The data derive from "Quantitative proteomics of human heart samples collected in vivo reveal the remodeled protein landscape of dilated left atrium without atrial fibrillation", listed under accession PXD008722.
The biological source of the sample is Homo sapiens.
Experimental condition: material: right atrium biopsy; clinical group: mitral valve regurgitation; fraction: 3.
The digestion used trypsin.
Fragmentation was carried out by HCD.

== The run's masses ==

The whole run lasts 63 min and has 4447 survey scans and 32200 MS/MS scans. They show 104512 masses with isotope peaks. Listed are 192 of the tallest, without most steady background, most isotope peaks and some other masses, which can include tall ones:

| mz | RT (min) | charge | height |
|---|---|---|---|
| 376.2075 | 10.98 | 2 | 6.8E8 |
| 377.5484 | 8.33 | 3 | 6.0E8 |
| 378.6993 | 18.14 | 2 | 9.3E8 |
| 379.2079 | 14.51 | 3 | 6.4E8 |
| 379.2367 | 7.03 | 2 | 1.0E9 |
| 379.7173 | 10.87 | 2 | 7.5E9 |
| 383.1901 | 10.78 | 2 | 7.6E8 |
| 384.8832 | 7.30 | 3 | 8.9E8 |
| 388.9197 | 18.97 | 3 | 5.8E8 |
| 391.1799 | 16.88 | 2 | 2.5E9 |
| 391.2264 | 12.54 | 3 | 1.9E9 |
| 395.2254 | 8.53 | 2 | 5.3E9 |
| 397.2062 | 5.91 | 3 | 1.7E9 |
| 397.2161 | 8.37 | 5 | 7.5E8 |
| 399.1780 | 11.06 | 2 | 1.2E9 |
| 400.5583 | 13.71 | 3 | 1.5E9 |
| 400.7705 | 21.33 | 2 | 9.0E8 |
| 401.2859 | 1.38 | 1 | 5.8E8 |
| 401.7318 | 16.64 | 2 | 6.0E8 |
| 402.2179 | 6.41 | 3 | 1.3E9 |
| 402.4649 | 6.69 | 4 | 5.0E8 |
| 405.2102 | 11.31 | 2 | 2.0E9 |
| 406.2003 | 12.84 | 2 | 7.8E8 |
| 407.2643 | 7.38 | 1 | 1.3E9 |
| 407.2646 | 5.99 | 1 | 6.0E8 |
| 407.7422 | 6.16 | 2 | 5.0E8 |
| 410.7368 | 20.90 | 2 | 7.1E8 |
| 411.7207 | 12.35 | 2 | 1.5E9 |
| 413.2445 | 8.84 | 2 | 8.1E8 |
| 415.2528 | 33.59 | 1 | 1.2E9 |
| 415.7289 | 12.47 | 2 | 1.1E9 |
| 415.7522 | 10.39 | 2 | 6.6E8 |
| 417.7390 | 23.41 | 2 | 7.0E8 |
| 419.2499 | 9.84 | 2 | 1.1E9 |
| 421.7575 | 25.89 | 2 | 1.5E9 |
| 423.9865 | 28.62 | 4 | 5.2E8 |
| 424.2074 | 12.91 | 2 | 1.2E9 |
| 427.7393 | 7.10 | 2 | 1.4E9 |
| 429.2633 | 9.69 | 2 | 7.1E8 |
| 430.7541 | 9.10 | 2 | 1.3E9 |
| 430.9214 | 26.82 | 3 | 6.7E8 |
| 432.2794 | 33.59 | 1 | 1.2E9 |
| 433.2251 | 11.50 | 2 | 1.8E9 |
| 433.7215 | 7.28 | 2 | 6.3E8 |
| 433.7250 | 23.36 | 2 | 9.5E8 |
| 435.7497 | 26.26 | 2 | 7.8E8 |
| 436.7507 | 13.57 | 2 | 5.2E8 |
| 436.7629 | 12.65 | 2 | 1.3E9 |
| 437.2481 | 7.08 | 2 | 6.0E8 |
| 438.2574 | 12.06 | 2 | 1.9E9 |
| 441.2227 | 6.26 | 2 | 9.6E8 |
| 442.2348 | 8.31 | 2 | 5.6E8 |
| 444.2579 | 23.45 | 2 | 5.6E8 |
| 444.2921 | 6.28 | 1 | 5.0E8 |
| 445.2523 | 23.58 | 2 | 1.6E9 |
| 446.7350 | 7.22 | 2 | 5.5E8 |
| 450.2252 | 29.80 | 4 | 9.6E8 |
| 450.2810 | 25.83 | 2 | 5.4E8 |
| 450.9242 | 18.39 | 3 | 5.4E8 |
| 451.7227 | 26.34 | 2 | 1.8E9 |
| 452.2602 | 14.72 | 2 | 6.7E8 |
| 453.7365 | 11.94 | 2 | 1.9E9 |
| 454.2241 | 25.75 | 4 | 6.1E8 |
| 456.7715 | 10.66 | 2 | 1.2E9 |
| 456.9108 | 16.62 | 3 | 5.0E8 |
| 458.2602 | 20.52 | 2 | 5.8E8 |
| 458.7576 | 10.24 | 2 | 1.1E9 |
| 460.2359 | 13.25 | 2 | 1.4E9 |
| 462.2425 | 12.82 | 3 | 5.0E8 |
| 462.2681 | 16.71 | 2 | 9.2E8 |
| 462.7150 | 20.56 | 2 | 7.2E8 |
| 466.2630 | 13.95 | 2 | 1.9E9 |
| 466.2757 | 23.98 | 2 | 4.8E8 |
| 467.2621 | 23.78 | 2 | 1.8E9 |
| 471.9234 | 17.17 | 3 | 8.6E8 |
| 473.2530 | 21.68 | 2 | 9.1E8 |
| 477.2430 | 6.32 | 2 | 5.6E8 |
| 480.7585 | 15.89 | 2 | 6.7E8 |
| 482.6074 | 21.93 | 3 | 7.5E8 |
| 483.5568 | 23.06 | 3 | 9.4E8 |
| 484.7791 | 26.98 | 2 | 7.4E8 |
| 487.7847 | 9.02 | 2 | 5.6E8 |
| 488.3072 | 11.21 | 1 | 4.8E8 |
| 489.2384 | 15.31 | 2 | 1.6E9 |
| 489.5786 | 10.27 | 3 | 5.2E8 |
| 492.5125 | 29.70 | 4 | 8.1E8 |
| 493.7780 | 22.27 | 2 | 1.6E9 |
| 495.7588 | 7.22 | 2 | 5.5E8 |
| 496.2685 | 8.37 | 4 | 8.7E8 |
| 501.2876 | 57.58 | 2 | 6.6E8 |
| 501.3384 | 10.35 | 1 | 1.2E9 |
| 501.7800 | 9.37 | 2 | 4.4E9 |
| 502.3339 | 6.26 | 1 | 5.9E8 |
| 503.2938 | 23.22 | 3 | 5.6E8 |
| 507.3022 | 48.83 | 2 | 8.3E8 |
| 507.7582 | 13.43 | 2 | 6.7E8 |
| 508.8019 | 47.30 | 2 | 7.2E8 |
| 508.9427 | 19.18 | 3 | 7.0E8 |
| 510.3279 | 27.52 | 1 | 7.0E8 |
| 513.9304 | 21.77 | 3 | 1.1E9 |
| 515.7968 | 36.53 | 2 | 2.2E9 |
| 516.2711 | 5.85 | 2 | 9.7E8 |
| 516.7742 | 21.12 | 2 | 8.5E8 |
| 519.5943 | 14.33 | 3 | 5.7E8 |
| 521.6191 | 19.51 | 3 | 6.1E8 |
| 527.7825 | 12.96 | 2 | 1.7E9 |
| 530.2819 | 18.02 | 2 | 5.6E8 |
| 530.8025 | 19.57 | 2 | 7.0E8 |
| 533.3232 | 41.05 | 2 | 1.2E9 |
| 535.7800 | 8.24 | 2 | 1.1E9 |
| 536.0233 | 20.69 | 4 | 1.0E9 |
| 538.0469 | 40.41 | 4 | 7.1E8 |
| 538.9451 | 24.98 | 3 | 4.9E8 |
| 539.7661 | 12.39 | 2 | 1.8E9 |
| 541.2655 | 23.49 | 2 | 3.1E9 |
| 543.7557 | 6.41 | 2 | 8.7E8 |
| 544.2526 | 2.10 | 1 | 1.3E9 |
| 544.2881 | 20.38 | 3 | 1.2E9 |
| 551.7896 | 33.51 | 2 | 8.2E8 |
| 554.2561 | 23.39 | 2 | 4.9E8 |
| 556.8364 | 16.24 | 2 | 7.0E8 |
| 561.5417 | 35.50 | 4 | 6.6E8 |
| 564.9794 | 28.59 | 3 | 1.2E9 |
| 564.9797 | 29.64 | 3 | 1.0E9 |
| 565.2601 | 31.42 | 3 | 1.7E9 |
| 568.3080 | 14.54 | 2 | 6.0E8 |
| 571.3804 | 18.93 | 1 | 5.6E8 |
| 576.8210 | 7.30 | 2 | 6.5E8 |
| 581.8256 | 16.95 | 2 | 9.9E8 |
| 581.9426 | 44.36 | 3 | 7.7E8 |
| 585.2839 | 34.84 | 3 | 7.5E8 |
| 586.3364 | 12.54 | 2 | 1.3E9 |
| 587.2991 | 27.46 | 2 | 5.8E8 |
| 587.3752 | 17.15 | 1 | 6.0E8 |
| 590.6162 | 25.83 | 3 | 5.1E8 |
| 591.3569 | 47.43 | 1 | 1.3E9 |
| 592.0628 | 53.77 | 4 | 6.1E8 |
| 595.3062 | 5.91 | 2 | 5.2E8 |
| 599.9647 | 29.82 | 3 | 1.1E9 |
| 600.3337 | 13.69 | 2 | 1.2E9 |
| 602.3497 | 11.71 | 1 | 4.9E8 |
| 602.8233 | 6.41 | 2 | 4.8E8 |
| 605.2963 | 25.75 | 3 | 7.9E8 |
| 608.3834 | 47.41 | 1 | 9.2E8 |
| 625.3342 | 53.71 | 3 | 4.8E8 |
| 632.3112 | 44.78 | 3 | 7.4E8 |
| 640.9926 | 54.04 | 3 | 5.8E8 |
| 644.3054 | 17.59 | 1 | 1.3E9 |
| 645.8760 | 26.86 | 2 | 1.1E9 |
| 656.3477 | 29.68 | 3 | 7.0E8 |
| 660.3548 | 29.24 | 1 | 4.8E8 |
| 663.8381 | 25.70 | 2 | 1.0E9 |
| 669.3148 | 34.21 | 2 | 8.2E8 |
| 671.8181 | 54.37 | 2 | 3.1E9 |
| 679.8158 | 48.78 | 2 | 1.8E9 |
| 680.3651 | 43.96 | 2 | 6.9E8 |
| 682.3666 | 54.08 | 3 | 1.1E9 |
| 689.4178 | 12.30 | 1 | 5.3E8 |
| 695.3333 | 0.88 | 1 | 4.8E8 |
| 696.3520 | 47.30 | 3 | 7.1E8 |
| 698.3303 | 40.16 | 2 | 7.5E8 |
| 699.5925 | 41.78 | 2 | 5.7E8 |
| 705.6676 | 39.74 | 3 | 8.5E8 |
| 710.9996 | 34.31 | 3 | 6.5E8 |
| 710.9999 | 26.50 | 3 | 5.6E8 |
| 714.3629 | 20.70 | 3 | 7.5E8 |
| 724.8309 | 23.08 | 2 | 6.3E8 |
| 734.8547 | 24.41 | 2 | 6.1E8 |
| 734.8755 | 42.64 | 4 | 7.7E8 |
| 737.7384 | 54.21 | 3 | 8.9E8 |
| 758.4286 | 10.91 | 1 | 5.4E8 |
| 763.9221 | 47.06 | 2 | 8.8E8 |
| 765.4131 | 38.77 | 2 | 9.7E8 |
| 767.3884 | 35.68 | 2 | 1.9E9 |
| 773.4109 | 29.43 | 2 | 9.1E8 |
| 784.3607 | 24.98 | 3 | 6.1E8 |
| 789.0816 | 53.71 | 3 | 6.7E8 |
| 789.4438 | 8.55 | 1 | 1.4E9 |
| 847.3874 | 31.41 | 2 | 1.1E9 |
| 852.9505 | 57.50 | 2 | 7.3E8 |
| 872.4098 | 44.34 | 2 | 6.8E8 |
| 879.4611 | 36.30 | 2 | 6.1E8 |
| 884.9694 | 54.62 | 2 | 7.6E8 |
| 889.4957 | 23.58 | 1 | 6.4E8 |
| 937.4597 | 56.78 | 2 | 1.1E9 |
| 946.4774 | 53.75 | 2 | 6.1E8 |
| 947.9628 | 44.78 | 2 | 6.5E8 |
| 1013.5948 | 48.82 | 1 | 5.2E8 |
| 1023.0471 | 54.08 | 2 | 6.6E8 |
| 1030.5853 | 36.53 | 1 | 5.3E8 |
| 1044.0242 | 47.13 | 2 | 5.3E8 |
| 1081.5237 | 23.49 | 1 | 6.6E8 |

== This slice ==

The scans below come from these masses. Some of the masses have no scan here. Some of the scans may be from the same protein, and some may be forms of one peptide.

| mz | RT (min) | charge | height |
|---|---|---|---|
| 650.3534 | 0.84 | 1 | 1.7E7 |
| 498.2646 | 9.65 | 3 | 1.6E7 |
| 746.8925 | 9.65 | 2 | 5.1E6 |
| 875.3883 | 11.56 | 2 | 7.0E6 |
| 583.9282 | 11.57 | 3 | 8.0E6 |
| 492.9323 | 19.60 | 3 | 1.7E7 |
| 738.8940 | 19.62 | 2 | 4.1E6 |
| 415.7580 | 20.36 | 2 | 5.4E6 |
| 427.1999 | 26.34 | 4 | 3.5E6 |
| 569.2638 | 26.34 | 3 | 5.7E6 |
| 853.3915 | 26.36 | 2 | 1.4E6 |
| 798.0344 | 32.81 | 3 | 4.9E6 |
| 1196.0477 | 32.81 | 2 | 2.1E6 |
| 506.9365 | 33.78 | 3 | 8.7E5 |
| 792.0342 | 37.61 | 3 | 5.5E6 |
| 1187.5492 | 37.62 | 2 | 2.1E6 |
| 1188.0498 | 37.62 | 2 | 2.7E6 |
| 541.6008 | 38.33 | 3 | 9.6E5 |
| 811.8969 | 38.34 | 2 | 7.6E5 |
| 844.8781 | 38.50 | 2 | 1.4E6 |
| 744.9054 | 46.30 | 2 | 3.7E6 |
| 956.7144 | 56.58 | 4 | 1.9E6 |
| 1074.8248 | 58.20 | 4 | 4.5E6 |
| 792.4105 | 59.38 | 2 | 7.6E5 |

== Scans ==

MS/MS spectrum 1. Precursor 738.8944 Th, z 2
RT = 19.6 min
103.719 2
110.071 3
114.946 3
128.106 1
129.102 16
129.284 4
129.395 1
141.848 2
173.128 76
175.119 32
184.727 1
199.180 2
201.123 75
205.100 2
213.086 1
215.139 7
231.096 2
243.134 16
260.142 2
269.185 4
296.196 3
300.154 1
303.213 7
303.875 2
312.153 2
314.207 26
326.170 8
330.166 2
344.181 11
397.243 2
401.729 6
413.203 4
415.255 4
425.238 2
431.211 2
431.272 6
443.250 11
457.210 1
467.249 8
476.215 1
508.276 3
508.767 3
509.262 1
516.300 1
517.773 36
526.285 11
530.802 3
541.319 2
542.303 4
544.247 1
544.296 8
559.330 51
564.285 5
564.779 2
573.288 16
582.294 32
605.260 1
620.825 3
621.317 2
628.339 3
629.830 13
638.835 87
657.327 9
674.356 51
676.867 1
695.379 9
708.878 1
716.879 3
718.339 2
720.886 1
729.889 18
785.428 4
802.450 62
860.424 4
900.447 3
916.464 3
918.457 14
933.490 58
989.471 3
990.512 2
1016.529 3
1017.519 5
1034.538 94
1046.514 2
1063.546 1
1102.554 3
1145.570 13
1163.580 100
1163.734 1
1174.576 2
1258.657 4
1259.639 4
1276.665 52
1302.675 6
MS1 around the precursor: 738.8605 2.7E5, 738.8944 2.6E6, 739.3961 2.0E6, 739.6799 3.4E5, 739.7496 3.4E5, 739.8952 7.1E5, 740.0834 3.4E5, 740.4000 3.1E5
Peak identities:
175.119,y1
303.213,y2
431.272,y3
559.330,y4
674.356,y5
802.450,y6
401.729,y6 2+
933.490,y7
467.249,y7 2+
1034.538,y8
517.773,y8 2+
1163.580,y9
582.294,y9 2+
1276.665,y10
638.835,y10 2+
695.379,y11 2+
201.123,b2
314.207,b3
443.250,b4
544.296,b5
918.457,b8
1046.514,b9
1174.576,b10
1302.675,b11
541.319,y4-H2O
542.303,y4-NH3
916.464,y7-NH3
1016.529,y8-H2O
1017.519,y8-NH3
508.767,y8-H2O 2+
509.262,y8-NH3 2+
1145.570,y9-H2O
573.288,y9-H2O 2+
1258.657,y10-H2O
1259.639,y10-NH3
629.830,y10-H2O 2+
296.196,b3-H2O
425.238,b4-H2O
526.285,b5-H2O
657.327,b6-H2O
785.428,b7-H2O
900.447,b8-H2O
173.128,a2
415.255,a4
516.300,a5
729.889,prec-H2O 2+
213.086,internal ET-H2O
215.139,internal IE-CO
231.096,internal ET
243.134,internal IE
260.142,internal MK
326.170,internal IET-H2O
344.181,internal IET
476.215,internal TMKD
Assignment: SIIETMKDQQKR (prob. 0.99)

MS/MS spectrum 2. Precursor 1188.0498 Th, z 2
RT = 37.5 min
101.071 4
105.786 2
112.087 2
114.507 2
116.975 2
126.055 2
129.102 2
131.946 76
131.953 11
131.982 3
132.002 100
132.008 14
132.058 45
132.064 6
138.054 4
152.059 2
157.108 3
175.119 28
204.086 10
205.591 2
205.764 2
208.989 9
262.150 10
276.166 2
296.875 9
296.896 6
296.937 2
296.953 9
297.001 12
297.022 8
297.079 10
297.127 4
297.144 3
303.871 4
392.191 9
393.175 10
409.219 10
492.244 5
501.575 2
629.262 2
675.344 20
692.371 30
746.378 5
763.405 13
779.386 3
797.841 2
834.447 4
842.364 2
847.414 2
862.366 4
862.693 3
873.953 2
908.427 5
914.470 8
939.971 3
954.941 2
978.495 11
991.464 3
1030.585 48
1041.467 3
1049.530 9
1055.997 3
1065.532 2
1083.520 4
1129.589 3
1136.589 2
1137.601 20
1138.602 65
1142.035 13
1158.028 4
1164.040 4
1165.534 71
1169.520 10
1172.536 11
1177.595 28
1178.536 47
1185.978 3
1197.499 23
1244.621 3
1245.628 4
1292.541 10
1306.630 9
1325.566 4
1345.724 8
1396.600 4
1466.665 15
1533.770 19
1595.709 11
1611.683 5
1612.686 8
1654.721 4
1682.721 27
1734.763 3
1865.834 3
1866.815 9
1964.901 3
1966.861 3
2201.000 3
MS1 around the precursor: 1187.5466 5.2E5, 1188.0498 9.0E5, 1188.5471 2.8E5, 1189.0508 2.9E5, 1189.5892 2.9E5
Peak identities:
175.119,y1
262.150,y2
409.219,y3
692.371,y6
763.405,y7
834.447,y8
978.495,y10
1049.530,y11
1177.595,y12
1306.630,y13
1466.665,y14
1595.709,y15
991.464,y18 2+
393.175,b3
492.244,b4
779.386,b6
908.427,b7
1197.499,b9
1325.566,b10
1396.600,b11
1611.683,b14
1682.721,b15
1866.815,b17
157.108,y1-H2O
392.191,y3-NH3
675.344,y6-NH3
746.378,y7-NH3
1865.834,y17-NH3
1964.901,y18-NH3
797.841,b14-NH3 2+
1654.721,a15
1178.536,prec-H2O 2+
101.071,immonium Q
112.087,immonium R-NH3
1612.686,b14 13C
Assignment: TYQVMREC(cam)EQAGSAAPSVFSR isolated at M+1 (prob. 0.99)

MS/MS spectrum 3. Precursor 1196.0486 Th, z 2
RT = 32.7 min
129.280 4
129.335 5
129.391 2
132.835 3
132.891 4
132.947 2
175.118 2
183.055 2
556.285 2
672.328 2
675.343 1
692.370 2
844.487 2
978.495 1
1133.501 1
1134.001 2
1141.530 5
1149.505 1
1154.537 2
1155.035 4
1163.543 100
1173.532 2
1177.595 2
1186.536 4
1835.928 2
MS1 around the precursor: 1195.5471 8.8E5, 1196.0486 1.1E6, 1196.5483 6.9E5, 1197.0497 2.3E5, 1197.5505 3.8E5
Peak identities:
175.118,y1
692.370,y6
978.495,y10
1177.595,y12
675.343,y6-NH3
1149.505,b9-CH4SO
1163.543,prec-CH4SO 2+
1186.536,prec-H2O 2+
Assignment: TYQVM(ox)REC(cam)EQAGSAAPSVFSR isolated at M+1 (prob. 0.60) or other (prob. 0.40)

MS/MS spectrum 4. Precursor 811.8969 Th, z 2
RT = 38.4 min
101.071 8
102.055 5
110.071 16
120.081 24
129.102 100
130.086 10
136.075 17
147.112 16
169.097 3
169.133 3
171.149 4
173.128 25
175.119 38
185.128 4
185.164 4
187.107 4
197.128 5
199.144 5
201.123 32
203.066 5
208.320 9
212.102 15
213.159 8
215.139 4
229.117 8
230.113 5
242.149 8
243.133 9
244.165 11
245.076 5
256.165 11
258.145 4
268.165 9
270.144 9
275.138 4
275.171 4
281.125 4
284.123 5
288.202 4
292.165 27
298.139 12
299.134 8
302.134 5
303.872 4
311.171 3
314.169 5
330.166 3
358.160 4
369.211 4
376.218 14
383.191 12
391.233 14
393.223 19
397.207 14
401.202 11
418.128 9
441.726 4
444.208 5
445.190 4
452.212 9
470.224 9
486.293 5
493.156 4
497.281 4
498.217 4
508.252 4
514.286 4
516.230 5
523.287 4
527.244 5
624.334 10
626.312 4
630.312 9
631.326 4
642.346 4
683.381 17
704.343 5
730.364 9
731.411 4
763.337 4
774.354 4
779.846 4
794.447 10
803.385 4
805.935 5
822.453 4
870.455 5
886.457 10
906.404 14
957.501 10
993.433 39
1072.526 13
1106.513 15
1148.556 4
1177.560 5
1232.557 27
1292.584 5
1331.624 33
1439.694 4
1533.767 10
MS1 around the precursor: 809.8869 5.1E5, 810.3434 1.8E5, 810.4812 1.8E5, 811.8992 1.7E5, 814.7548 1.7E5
Peak identities:
147.112,y1
275.171,y2
376.218,y3
523.287,y4
624.334,y5
369.211,y6 2+
957.501,y8
1072.526,y9
1232.557,y10
1331.624,y11
730.364,y12 2+
292.165,b2
391.233,b3
129.102,y1-H2O
130.086,y1-NH3
258.145,y2-NH3
275.138,b2-NH3
803.385,prec-NH3 2+
101.071,immonium Q
120.081,immonium F
136.075,immonium Y
Assignment: YKVC(cam)N(deam)YGLTFTQK (prob. 0.99)

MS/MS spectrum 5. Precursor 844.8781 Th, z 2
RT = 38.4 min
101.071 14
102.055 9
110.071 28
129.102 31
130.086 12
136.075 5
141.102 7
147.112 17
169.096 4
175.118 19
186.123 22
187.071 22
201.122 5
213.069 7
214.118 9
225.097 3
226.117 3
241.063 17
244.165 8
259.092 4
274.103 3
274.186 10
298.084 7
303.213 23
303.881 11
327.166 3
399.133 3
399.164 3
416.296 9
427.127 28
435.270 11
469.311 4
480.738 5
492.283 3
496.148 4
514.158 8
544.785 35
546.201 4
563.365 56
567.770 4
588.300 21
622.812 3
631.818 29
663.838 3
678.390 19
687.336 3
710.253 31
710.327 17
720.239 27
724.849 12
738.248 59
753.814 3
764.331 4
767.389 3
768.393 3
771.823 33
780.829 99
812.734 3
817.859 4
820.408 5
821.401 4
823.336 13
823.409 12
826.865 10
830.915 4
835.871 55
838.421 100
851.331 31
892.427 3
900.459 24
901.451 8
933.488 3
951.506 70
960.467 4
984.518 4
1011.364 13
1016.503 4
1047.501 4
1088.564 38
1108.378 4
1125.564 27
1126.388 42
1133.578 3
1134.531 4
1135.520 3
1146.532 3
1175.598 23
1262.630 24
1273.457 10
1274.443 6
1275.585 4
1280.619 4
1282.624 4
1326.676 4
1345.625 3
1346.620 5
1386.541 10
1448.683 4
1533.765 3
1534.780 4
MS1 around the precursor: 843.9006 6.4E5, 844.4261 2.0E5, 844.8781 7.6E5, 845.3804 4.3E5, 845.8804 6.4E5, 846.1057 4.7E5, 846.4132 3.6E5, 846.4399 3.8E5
Peak identities:
147.112,y1
303.213,y2
416.296,y3
563.365,y4
678.390,y5
838.421,y6
951.506,y7
1088.564,y8
544.785,y8 2+
1175.598,y9
588.300,y9 2+
1262.630,y10
631.818,y10 2+
1448.683,y12
724.849,y12 2+
241.063,b2
298.084,b3
427.127,b4
514.158,b5
738.248,b7
851.331,b8
1011.364,b9
1126.388,b10
1273.457,b11
1386.541,b12
771.823,b13 2+
129.102,y1-H2O
130.086,y1-NH3
820.408,y6-H2O
821.401,y6-NH3
933.488,y7-H2O
622.812,y10-H2O 2+
687.336,y11-H2O 2+
496.148,b5-H2O
720.239,b7-H2O
1108.378,b10-H2O
213.069,a2
399.133,a4
710.253,a7
823.336,a8
835.871,prec-H2O 2+
187.071,internal GE
225.097,internal SH
274.103,internal GES
102.055,immonium E
110.071,immonium H
Assignment: C(pyrocam)PGESSHIC(cam)DFIRK (prob. 0.75) or other (prob. 0.25)

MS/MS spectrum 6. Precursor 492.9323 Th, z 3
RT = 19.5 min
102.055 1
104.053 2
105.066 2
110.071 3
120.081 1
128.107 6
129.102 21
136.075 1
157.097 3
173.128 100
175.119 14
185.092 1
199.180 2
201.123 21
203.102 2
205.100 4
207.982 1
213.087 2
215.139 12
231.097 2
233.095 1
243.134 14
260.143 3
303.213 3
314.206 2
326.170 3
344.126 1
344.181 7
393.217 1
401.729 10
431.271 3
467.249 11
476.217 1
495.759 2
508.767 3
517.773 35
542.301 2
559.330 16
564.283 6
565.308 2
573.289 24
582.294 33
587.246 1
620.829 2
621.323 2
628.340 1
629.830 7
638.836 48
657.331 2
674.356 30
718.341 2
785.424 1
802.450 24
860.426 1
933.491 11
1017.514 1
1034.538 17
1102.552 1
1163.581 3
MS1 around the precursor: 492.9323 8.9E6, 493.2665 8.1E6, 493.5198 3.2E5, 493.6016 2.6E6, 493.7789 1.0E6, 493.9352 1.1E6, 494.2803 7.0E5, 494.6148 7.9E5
Same neutral mass as scan 1, in a different charge state and at about the same time. Shared peaks include scan 1's y6 2+, y7, y7 2+, y8, y8 2+, y9, y9 2+ and y10 2+.
Peak identities:
175.119,y1
303.213,y2
431.271,y3
559.330,y4
674.356,y5
802.450,y6
401.729,y6 2+
933.491,y7
467.249,y7 2+
1034.538,y8
517.773,y8 2+
1163.581,y9
582.294,y9 2+
638.836,y10 2+
201.123,b2
314.206,b3
542.301,y4-NH3
1017.514,y8-NH3
508.767,y8-H2O 2+
573.289,y9-H2O 2+
629.830,y10-H2O 2+
657.331,b6-H2O
785.424,b7-H2O
393.217,b7-H2O 2+
173.128,a2
203.102,internal ET-CO
205.100,internal TM-CO
213.087,internal ET-H2O
215.139,internal IE-CO
231.097,internal ET
233.095,internal TM
243.134,internal IE
260.143,internal MK
326.170,internal IET-H2O
344.181,internal IET
476.217,internal TMKD
102.055,immonium E
104.053,immonium M
Assignment: SIIETMKDQQKR (prob. 0.99)

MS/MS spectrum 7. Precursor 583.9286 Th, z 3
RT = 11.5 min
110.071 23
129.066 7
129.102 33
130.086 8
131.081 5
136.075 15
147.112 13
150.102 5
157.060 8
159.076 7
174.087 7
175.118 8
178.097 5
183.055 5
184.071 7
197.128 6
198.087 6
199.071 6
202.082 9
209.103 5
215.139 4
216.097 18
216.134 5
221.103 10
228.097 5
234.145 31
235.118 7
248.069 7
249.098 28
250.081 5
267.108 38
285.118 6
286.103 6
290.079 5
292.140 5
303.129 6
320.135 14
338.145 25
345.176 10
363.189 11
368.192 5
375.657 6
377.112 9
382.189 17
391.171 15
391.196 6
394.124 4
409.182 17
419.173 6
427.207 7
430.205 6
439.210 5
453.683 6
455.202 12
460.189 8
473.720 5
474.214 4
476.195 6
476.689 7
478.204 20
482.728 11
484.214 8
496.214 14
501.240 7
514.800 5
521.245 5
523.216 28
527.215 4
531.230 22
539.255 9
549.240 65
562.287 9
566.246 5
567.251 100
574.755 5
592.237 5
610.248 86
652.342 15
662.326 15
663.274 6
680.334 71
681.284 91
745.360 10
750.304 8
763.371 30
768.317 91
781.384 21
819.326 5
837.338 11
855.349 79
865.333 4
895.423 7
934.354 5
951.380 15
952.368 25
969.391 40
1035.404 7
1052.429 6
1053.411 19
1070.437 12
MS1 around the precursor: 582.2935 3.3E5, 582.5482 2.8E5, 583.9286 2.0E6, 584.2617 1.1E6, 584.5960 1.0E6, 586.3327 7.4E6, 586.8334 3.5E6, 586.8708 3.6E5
Peak identities:
147.112,y1
234.145,y2
363.189,y3
523.216,y4
610.248,y5
681.284,y6
768.317,y7
855.349,y8
969.391,y9
1070.437,y10
267.108,b2
338.145,b3
409.182,b4
496.214,b5
567.251,b6
680.334,b7
781.384,b8
391.196,b8 2+
895.423,b9
129.102,y1-H2O
130.086,y1-NH3
216.134,y2-H2O
345.176,y3-H2O
592.237,y5-H2O
663.274,y6-H2O
750.304,y7-H2O
375.657,y7-H2O 2+
837.338,y8-H2O
419.173,y8-H2O 2+
951.380,y9-H2O
952.368,y9-NH3
476.195,y9-H2O 2+
476.689,y9-NH3 2+
1052.429,y10-H2O
1053.411,y10-NH3
527.215,y10-NH3 2+
249.098,b2-H2O
320.135,b3-H2O
391.171,b4-H2O
478.204,b5-H2O
549.240,b6-H2O
662.326,b7-H2O
763.371,b8-H2O
382.189,b8-H2O 2+
439.210,b9-H2O 2+
482.728,b10-H2O 2+
539.255,a6
652.342,a7
131.081,internal AS-CO
159.076,internal AS
174.087,internal NS-CO
184.071,internal NS-H2O
197.128,internal LT-H2O
198.087,internal TN-H2O
202.082,internal NS
209.103,internal HA
215.139,internal LT
216.097,internal TN
248.069,internal SC(cam)
285.118,internal TNS-H2O
290.079,internal C(cam)E
303.129,internal TNS
377.112,internal SC(cam)E
110.071,immonium H
Assignment: EHAASALTNSSASC(cam)ESK (prob. 0.99)

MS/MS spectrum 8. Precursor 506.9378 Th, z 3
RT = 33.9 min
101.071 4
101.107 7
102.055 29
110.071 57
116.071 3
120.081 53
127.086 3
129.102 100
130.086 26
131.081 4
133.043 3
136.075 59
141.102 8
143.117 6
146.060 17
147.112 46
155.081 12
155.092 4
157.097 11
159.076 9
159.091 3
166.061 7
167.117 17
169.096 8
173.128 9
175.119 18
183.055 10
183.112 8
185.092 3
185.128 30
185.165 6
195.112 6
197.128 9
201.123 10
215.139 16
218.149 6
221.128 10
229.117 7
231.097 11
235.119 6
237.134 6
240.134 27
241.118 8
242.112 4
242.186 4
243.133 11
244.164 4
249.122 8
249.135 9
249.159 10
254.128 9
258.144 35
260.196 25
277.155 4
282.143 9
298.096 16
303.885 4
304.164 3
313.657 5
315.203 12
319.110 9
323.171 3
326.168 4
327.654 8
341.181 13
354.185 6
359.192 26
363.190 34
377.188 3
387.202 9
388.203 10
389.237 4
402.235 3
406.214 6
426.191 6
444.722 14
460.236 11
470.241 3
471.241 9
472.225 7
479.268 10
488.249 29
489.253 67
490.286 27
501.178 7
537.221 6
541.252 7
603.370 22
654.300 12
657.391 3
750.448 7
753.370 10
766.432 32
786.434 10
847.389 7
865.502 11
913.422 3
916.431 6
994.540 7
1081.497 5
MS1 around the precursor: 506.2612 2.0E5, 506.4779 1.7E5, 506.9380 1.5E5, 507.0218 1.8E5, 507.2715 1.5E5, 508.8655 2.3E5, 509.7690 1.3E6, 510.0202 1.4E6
Peak identities:
147.112,y1
260.196,y2
389.237,y3
490.286,y4
603.370,y5
766.432,y6
865.502,y7
994.540,y8
298.096,b2
426.191,b3
654.300,b5
327.654,b5 2+
753.370,b6
377.188,b6 2+
916.431,b7
129.102,y1-H2O
130.086,y1-NH3
242.186,y2-H2O
237.134,y4-NH3 2+
254.128,b4-H2O 2+
388.203,internal C(cam)KV
101.107,immonium K
102.055,immonium E
110.071,immonium H
133.043,immonium C(cam)
136.075,immonium Y
Assignment: HC(cam)KVEVYLTELK (prob. 0.99)

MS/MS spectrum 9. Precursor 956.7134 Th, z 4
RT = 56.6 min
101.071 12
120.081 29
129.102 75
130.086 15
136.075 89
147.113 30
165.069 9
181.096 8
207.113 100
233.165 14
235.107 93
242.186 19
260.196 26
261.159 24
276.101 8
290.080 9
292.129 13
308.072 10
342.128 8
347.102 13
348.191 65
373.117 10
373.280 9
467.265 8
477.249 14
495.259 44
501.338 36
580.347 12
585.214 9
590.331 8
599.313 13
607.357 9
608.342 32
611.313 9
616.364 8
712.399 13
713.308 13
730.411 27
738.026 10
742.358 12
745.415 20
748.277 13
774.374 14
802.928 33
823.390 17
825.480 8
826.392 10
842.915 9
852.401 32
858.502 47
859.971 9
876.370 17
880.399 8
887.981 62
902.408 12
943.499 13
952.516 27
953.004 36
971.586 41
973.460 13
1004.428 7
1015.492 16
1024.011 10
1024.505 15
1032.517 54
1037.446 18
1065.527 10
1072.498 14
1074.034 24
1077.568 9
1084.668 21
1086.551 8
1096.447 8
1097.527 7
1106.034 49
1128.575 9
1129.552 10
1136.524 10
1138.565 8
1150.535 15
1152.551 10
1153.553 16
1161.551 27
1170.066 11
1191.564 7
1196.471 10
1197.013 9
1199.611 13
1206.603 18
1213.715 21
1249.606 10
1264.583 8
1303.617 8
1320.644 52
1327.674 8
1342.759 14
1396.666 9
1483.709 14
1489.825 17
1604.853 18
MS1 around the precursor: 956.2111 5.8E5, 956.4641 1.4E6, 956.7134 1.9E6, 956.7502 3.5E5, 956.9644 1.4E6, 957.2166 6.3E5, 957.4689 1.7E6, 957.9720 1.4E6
Peak identities:
147.113,y1
260.196,y2
373.280,y3
501.338,y5
616.364,y6
730.411,y7
858.502,y8
971.586,y9
1084.668,y10
1213.715,y11
607.357,y11 2+
1342.759,y12
1489.825,y13
745.415,y13 2+
1604.853,y14
802.928,y14 2+
887.981,y16 2+
1032.517,y18 2+
1106.034,y19 2+
1170.066,y20 2+
235.107,b2
348.191,b3
495.259,b4
608.342,b5
1077.568,b9
1206.603,b10
1320.644,b11
1483.709,b12
742.358,b12 2+
129.102,y1-H2O
130.086,y1-NH3
242.186,y2-H2O
712.399,y7-H2O
943.499,y17-H2O 2+
1024.011,y18-NH3 2+
1074.034,y19-CH4SO 2+
1097.527,y19-NH3 2+
1161.551,y20-NH3 2+
477.249,b4-H2O
590.331,b5-H2O
1303.617,b11-NH3
207.113,a2
467.265,a4
580.347,a5
233.165,internal FI-CO
261.159,internal FI
276.101,internal QM(ox)
290.080,internal C(cam)E
292.129,internal YQ
308.072,internal M(ox)C(cam)
342.128,internal PED
347.102,internal C(cam)EG
585.214,internal PEDEN
748.277,internal PEDENY
101.071,immonium Q
120.081,immonium F
136.075,immonium Y
1024.505,y18-NH3 2+ 13C
Assignment: SFIFLKPEDENYQM(ox)C(cam)EGIDFEEIIKNDGALLK isolated at M+2 (prob. 0.99)

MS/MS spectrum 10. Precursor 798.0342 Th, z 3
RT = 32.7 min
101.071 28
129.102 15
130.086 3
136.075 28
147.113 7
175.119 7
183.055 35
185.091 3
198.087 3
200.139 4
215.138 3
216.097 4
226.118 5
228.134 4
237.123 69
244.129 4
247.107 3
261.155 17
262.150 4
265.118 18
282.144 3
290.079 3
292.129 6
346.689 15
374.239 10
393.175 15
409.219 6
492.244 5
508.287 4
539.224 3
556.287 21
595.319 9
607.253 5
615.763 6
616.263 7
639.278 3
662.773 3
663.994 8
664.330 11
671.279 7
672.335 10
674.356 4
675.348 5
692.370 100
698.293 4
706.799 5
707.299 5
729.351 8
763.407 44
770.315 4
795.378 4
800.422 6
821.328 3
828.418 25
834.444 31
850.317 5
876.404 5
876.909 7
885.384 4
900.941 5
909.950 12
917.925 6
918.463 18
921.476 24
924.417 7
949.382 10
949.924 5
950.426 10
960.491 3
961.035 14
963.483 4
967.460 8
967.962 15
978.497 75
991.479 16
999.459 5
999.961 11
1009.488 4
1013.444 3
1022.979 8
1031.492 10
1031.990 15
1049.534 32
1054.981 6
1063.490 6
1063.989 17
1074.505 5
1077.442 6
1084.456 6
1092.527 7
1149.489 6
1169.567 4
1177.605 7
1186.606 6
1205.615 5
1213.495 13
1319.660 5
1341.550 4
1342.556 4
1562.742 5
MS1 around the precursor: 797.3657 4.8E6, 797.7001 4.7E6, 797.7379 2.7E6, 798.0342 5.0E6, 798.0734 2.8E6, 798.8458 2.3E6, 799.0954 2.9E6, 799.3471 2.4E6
Peak identities:
175.119,y1
262.150,y2
409.219,y3
508.287,y4
595.319,y5
692.370,y6
346.689,y6 2+
763.407,y7
834.444,y8
921.476,y9
978.497,y10
1049.534,y11
876.404,y16 2+
949.924,y17 2+
999.459,y18 2+
1063.490,y19 2+
265.118,b2
393.175,b3
492.244,b4
639.278,b5
795.378,b6
924.417,b7
1084.456,b8
1213.495,b9
607.253,b9 2+
1341.550,b10
671.279,b10 2+
706.799,b11 2+
674.356,y6-H2O
675.348,y6-NH3
960.491,y10-H2O
917.925,y17-CH4SO 2+
967.460,y18-CH4SO 2+
1031.492,y19-CH4SO 2+
1054.981,y19-NH3 2+
247.107,b2-H2O
1149.489,b9-CH4SO
662.773,b10-NH3 2+
770.315,b13-NH3 2+
237.123,a2
185.091,internal PS
198.087,internal AGS-H2O
200.139,internal QV-CO
216.097,internal AGS
228.134,internal QV
290.079,internal EC(cam)
292.129,internal YQ
101.071,immonium Q
136.075,immonium Y
707.299,b11 2+ 13C
876.909,y16 2+ 13C
950.426,y17 2+ 13C
967.962,y18-CH4SO 2+ 13C
999.961,y18 2+ 13C
1031.990,y19-CH4SO 2+ 13C
1063.989,y19 2+ 13C
1342.556,b10 13C
Assignment: TYQVM(ox)REC(cam)EQAGSAAPSVFSR isolated at M+2 (prob. 0.99)

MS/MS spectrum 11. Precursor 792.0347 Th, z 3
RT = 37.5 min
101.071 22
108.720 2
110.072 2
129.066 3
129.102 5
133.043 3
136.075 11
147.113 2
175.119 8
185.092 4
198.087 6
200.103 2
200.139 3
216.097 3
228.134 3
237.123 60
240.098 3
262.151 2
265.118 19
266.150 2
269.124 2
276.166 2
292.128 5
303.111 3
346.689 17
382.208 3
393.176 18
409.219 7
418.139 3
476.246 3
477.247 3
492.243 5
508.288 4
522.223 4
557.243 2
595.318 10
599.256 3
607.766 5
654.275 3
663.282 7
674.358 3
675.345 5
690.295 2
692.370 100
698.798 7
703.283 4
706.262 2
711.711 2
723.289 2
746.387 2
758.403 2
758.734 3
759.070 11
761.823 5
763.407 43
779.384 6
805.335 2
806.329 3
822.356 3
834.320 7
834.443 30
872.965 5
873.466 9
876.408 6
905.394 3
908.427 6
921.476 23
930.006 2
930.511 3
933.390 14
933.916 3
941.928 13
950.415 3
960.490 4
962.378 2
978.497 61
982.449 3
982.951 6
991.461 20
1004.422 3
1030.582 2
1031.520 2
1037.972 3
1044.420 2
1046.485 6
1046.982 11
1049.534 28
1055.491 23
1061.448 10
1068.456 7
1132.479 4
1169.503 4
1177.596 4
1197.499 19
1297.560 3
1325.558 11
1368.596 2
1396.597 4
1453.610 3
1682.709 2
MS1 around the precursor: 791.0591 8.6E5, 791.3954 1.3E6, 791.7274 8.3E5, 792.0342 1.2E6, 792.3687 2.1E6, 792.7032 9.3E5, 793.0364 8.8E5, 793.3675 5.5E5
Peak identities:
175.119,y1
262.151,y2
409.219,y3
508.288,y4
595.318,y5
692.370,y6
346.689,y6 2+
763.407,y7
382.208,y7 2+
834.443,y8
921.476,y9
978.497,y10
1049.534,y11
1177.596,y12
876.408,y16 2+
941.928,y17 2+
991.461,y18 2+
1055.491,y19 2+
265.118,b2
393.176,b3
492.243,b4
779.384,b6
908.427,b7
1068.456,b8
1197.499,b9
599.256,b9 2+
1325.558,b10
663.282,b10 2+
1396.597,b11
698.798,b11 2+
1453.610,b12
1682.709,b15
674.358,y6-H2O
675.345,y6-NH3
746.387,y7-NH3
960.490,y10-H2O
1031.520,y11-H2O
982.449,y18-H2O 2+
982.951,y18-NH3 2+
1046.485,y19-H2O 2+
1046.982,y19-NH3 2+
654.275,b10-H2O 2+
761.823,b13-H2O 2+
237.123,a2
1169.503,a9
1297.560,a10
1368.596,a11
129.066,internal AG
185.092,internal PS
198.087,internal AGS-H2O
200.103,internal QA
200.139,internal QV-CO
216.097,internal AGS
228.134,internal QV
292.128,internal YQ
418.139,internal C(cam)EQ
101.071,immonium Q
133.043,immonium C(cam)
136.075,immonium Y
Assignment: TYQVMREC(cam)EQAGSAAPSVFSR (prob. 0.99)

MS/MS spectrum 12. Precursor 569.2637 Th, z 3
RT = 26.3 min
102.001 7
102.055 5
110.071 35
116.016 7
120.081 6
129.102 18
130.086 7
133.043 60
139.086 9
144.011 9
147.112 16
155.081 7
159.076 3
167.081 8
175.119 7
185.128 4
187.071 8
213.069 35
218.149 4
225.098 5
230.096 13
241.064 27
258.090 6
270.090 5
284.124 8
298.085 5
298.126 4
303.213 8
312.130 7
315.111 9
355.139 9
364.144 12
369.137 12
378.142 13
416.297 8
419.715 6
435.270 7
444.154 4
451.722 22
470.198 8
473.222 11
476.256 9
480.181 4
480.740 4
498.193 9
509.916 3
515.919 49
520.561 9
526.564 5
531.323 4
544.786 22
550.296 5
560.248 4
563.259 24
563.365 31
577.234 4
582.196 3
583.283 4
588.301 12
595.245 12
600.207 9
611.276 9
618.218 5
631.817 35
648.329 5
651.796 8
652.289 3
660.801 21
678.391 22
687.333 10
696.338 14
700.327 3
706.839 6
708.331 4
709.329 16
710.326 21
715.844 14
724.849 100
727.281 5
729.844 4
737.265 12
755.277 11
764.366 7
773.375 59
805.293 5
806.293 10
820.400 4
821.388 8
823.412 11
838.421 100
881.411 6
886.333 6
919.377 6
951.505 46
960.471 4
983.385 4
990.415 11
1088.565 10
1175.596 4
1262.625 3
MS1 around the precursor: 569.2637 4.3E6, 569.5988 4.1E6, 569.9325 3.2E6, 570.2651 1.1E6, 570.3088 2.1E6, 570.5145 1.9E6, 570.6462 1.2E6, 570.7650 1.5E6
Peak identities:
147.112,y1
303.213,y2
416.297,y3
563.365,y4
678.391,y5
838.421,y6
419.715,y6 2+
951.505,y7
476.256,y7 2+
1088.565,y8
544.786,y8 2+
1175.596,y9
588.301,y9 2+
1262.625,y10
631.817,y10 2+
696.338,y11 2+
724.849,y12 2+
773.375,y13 2+
515.919,y13 3+
258.090,b2
315.111,b3
444.154,b4
618.218,b6
755.277,b7
378.142,b7 2+
129.102,y1-H2O
130.086,y1-NH3
821.388,y6-NH3
687.333,y11-H2O 2+
715.844,y12-H2O 2+
764.366,y13-H2O 2+
600.207,b6-H2O
737.265,b7-H2O
369.137,b7-H2O 2+
133.043,a1
230.096,a2
727.281,a7
563.259,prec-H2O 3+
155.081,internal PG
159.076,internal GE-CO
187.071,internal GE
225.098,internal SH
284.124,internal PGE
312.130,internal SSH
595.245,internal PGESSH
102.055,immonium E
110.071,immonium H
120.081,immonium F
Assignment: C(cam)PGESSHIC(cam)DFIRK (prob. 0.99)

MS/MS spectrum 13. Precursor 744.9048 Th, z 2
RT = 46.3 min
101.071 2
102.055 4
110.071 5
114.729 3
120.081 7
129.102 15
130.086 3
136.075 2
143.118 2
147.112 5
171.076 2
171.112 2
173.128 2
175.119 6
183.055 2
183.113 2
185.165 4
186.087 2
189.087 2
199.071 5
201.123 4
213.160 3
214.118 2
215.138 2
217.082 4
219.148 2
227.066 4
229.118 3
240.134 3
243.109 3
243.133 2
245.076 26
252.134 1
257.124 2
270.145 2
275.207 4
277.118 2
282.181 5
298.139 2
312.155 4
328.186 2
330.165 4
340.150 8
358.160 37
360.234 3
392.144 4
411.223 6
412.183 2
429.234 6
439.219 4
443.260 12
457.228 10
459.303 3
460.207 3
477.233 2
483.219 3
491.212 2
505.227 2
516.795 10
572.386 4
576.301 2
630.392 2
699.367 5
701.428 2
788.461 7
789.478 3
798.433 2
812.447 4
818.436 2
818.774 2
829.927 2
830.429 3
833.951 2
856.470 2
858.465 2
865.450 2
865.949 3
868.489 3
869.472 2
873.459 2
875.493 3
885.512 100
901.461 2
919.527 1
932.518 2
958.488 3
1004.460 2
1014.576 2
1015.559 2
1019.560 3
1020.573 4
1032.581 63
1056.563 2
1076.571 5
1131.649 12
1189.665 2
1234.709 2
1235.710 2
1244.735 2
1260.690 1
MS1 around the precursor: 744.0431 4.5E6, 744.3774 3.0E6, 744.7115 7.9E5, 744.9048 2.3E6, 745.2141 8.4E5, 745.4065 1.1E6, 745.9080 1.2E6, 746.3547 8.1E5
Peak identities: no assignments
Assignment: no peptide assigned

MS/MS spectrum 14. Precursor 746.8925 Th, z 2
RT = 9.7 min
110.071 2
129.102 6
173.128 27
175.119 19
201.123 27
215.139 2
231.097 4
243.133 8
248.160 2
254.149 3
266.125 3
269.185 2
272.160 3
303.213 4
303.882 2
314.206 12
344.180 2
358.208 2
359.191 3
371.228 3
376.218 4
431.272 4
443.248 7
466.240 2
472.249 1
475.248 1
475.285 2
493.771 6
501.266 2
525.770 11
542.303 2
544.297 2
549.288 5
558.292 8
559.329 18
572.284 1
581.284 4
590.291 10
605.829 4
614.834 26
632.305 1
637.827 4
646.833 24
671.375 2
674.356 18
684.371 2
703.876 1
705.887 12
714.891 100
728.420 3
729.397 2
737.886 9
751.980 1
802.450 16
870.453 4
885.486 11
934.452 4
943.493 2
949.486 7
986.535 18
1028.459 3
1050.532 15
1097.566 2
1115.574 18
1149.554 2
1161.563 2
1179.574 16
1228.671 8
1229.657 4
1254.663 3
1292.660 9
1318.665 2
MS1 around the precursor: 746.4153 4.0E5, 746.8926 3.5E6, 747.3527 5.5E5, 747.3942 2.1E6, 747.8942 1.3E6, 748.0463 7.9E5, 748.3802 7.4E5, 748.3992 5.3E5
Relative to scan 6, this peptide measures about 16.00 Da heavier. Shared peaks include scan 6's b2, b3, y1, y2, y3, y4, y5 and y6. Shifted by that mass, divided by the ion's charge: scan 6's y7 to 949.486, y7 2+ to 475.248, y8 to 1050.532, y8 2+ to 525.770, y9 to 1179.574.
Peak identities:
175.119,y1
303.213,y2
431.272,y3
559.329,y4
674.356,y5
802.450,y6
949.486,y7
475.248,y7 2+
1050.532,y8
525.770,y8 2+
1179.574,y9
590.291,y9 2+
1292.660,y10
646.833,y10 2+
201.123,b2
314.206,b3
443.248,b4
544.297,b5
934.452,b8
1318.665,b11
542.303,y4-NH3
885.486,y7-CH4SO
466.240,y7-H2O 2+
986.535,y8-CH4SO
493.771,y8-CH4SO 2+
1115.574,y9-CH4SO
1161.563,y9-H2O
558.292,y9-CH4SO 2+
581.284,y9-H2O 2+
614.834,y10-CH4SO 2+
637.827,y10-H2O 2+
870.453,b8-CH4SO
1254.663,b11-CH4SO
173.128,a2
714.891,prec-CH4SO 2+
737.886,prec-H2O 2+
215.139,internal IE-CO
231.097,internal ET
243.133,internal IE
344.180,internal IET
Assignment: SIIETM(ox)KDQQKR (prob. 0.99)

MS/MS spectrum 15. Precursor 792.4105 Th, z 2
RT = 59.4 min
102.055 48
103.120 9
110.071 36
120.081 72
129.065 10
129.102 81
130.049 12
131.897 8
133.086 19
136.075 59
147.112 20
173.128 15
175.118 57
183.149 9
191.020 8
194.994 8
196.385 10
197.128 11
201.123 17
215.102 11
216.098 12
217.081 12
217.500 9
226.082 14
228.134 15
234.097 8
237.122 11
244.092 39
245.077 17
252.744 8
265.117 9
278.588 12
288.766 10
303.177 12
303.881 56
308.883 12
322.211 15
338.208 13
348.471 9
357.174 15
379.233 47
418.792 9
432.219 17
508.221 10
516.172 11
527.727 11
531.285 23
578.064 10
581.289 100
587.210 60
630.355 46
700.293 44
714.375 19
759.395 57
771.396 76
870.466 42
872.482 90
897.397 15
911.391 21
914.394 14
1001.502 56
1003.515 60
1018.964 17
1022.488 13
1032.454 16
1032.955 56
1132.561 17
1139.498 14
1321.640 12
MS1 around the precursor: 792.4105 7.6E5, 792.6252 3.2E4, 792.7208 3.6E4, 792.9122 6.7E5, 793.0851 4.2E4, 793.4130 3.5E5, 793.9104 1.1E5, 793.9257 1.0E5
Peak identities:
175.118,y1
303.177,y2
432.219,y3
531.285,y4
630.355,y5
759.395,y6
872.482,y7
1003.515,y8
1132.561,y9
338.208,b3
581.289,b5
197.128,a2
357.174,internal LNE
102.055,immonium E
Assignment: (pyro)-QILNEMLEVVEQR (prob. 0.99)

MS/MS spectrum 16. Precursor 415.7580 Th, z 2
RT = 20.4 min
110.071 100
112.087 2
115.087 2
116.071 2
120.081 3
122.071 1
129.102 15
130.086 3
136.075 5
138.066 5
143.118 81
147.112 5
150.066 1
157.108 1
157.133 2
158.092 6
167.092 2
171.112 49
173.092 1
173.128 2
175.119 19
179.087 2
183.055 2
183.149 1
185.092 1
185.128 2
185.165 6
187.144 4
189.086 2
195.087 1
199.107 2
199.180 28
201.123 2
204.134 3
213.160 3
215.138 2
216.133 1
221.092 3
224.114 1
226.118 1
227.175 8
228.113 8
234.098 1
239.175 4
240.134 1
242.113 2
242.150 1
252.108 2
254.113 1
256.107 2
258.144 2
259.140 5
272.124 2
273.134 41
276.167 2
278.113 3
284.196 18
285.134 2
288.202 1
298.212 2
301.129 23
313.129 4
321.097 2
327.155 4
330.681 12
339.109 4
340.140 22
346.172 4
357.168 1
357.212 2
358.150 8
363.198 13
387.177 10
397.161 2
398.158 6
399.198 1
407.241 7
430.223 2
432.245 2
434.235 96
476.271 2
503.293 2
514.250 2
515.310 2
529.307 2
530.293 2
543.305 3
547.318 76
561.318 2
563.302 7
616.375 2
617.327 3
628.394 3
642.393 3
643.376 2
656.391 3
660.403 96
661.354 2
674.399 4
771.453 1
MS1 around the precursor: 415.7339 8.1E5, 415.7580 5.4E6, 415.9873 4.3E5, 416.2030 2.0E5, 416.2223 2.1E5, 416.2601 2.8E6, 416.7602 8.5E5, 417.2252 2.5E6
Peak identities:
175.119,y1
276.167,y2
363.198,y3
434.235,y4
547.318,y5
660.403,y6
171.112,b2
284.196,b3
656.391,b7
157.108,y1-H2O
158.092,y1-NH3
259.140,y2-NH3
346.172,y3-NH3
529.307,y5-H2O
530.293,y5-NH3
642.393,y6-H2O
643.376,y6-NH3
143.118,a2
407.241,prec-NH3 2+
157.133,internal IA-CO
185.128,internal IA
185.165,internal VL-CO
189.086,internal ST
199.180,internal LI-CO
213.160,internal VL
227.175,internal LI
298.212,internal LIA
112.087,immonium R-NH3
Assignment: AVLIASTR (prob. 0.99)

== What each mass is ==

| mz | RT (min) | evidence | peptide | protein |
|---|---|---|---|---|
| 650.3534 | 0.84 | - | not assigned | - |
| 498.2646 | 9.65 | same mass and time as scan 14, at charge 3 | SIIETM(ox)KDQQKR | SH3KBP1 |
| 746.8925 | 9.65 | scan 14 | SIIETM(ox)KDQQKR | SH3KBP1 |
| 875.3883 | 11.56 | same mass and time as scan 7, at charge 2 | EHAASALTNSSASC(cam)ESK | FBXO40 |
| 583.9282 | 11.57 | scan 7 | EHAASALTNSSASC(cam)ESK | FBXO40 |
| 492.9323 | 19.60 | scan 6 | SIIETMKDQQKR | SH3KBP1 |
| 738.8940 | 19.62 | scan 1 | SIIETMKDQQKR | SH3KBP1 |
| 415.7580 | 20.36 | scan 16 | AVLIASTR | MICAL3 |
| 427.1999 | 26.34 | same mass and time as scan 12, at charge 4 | C(cam)PGESSHIC(cam)DFIRK | PPT1 |
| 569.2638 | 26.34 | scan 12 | C(cam)PGESSHIC(cam)DFIRK | PPT1 |
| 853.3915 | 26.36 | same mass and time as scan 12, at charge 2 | C(cam)PGESSHIC(cam)DFIRK | PPT1 |
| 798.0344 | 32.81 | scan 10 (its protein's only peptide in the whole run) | TYQVM(ox)REC(cam)EQAGSAAPSVFSR isolated at M+2 | MUSTN1 (rests on one peptide) |
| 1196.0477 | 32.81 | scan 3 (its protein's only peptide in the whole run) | TYQVM(ox)REC(cam)EQAGSAAPSVFSR isolated at M+1 (uncertain) | MUSTN1, if the peptide is right (rests on one peptide) |
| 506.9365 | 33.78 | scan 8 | HC(cam)KVEVYLTELK | USP15 |
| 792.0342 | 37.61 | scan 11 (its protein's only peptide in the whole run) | TYQVMREC(cam)EQAGSAAPSVFSR | MUSTN1 (rests on one peptide) |
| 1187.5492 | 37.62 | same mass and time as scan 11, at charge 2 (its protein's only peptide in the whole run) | TYQVMREC(cam)EQAGSAAPSVFSR | MUSTN1 (rests on one peptide) |
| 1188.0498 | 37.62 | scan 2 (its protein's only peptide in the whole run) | TYQVMREC(cam)EQAGSAAPSVFSR isolated at M+1 | MUSTN1 (rests on one peptide) |
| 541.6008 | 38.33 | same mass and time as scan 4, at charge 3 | YKVC(cam)N(deam)YGLTFTQK | VDAC3 |
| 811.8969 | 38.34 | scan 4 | YKVC(cam)N(deam)YGLTFTQK | VDAC3 |
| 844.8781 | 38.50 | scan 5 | C(pyrocam)PGESSHIC(cam)DFIRK (uncertain) | PPT1, if the peptide is right |
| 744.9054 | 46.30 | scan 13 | not assigned | - |
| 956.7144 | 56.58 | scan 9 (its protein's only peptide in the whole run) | SFIFLKPEDENYQM(ox)C(cam)EGIDFEEIIKNDGALLK isolated at M+2 | VPS13A (rests on one peptide) |
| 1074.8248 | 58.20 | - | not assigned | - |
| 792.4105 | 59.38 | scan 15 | (pyro)-QILNEMLEVVEQR | MICAL3 |

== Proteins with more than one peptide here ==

- Scans 15 and 16: 2 peptides of [F-actin]-monooxygenase MICAL3 (MICAL3, Q7RTP6). These scans cover residues 641-648 and 1955-1967 of its 2002 residues.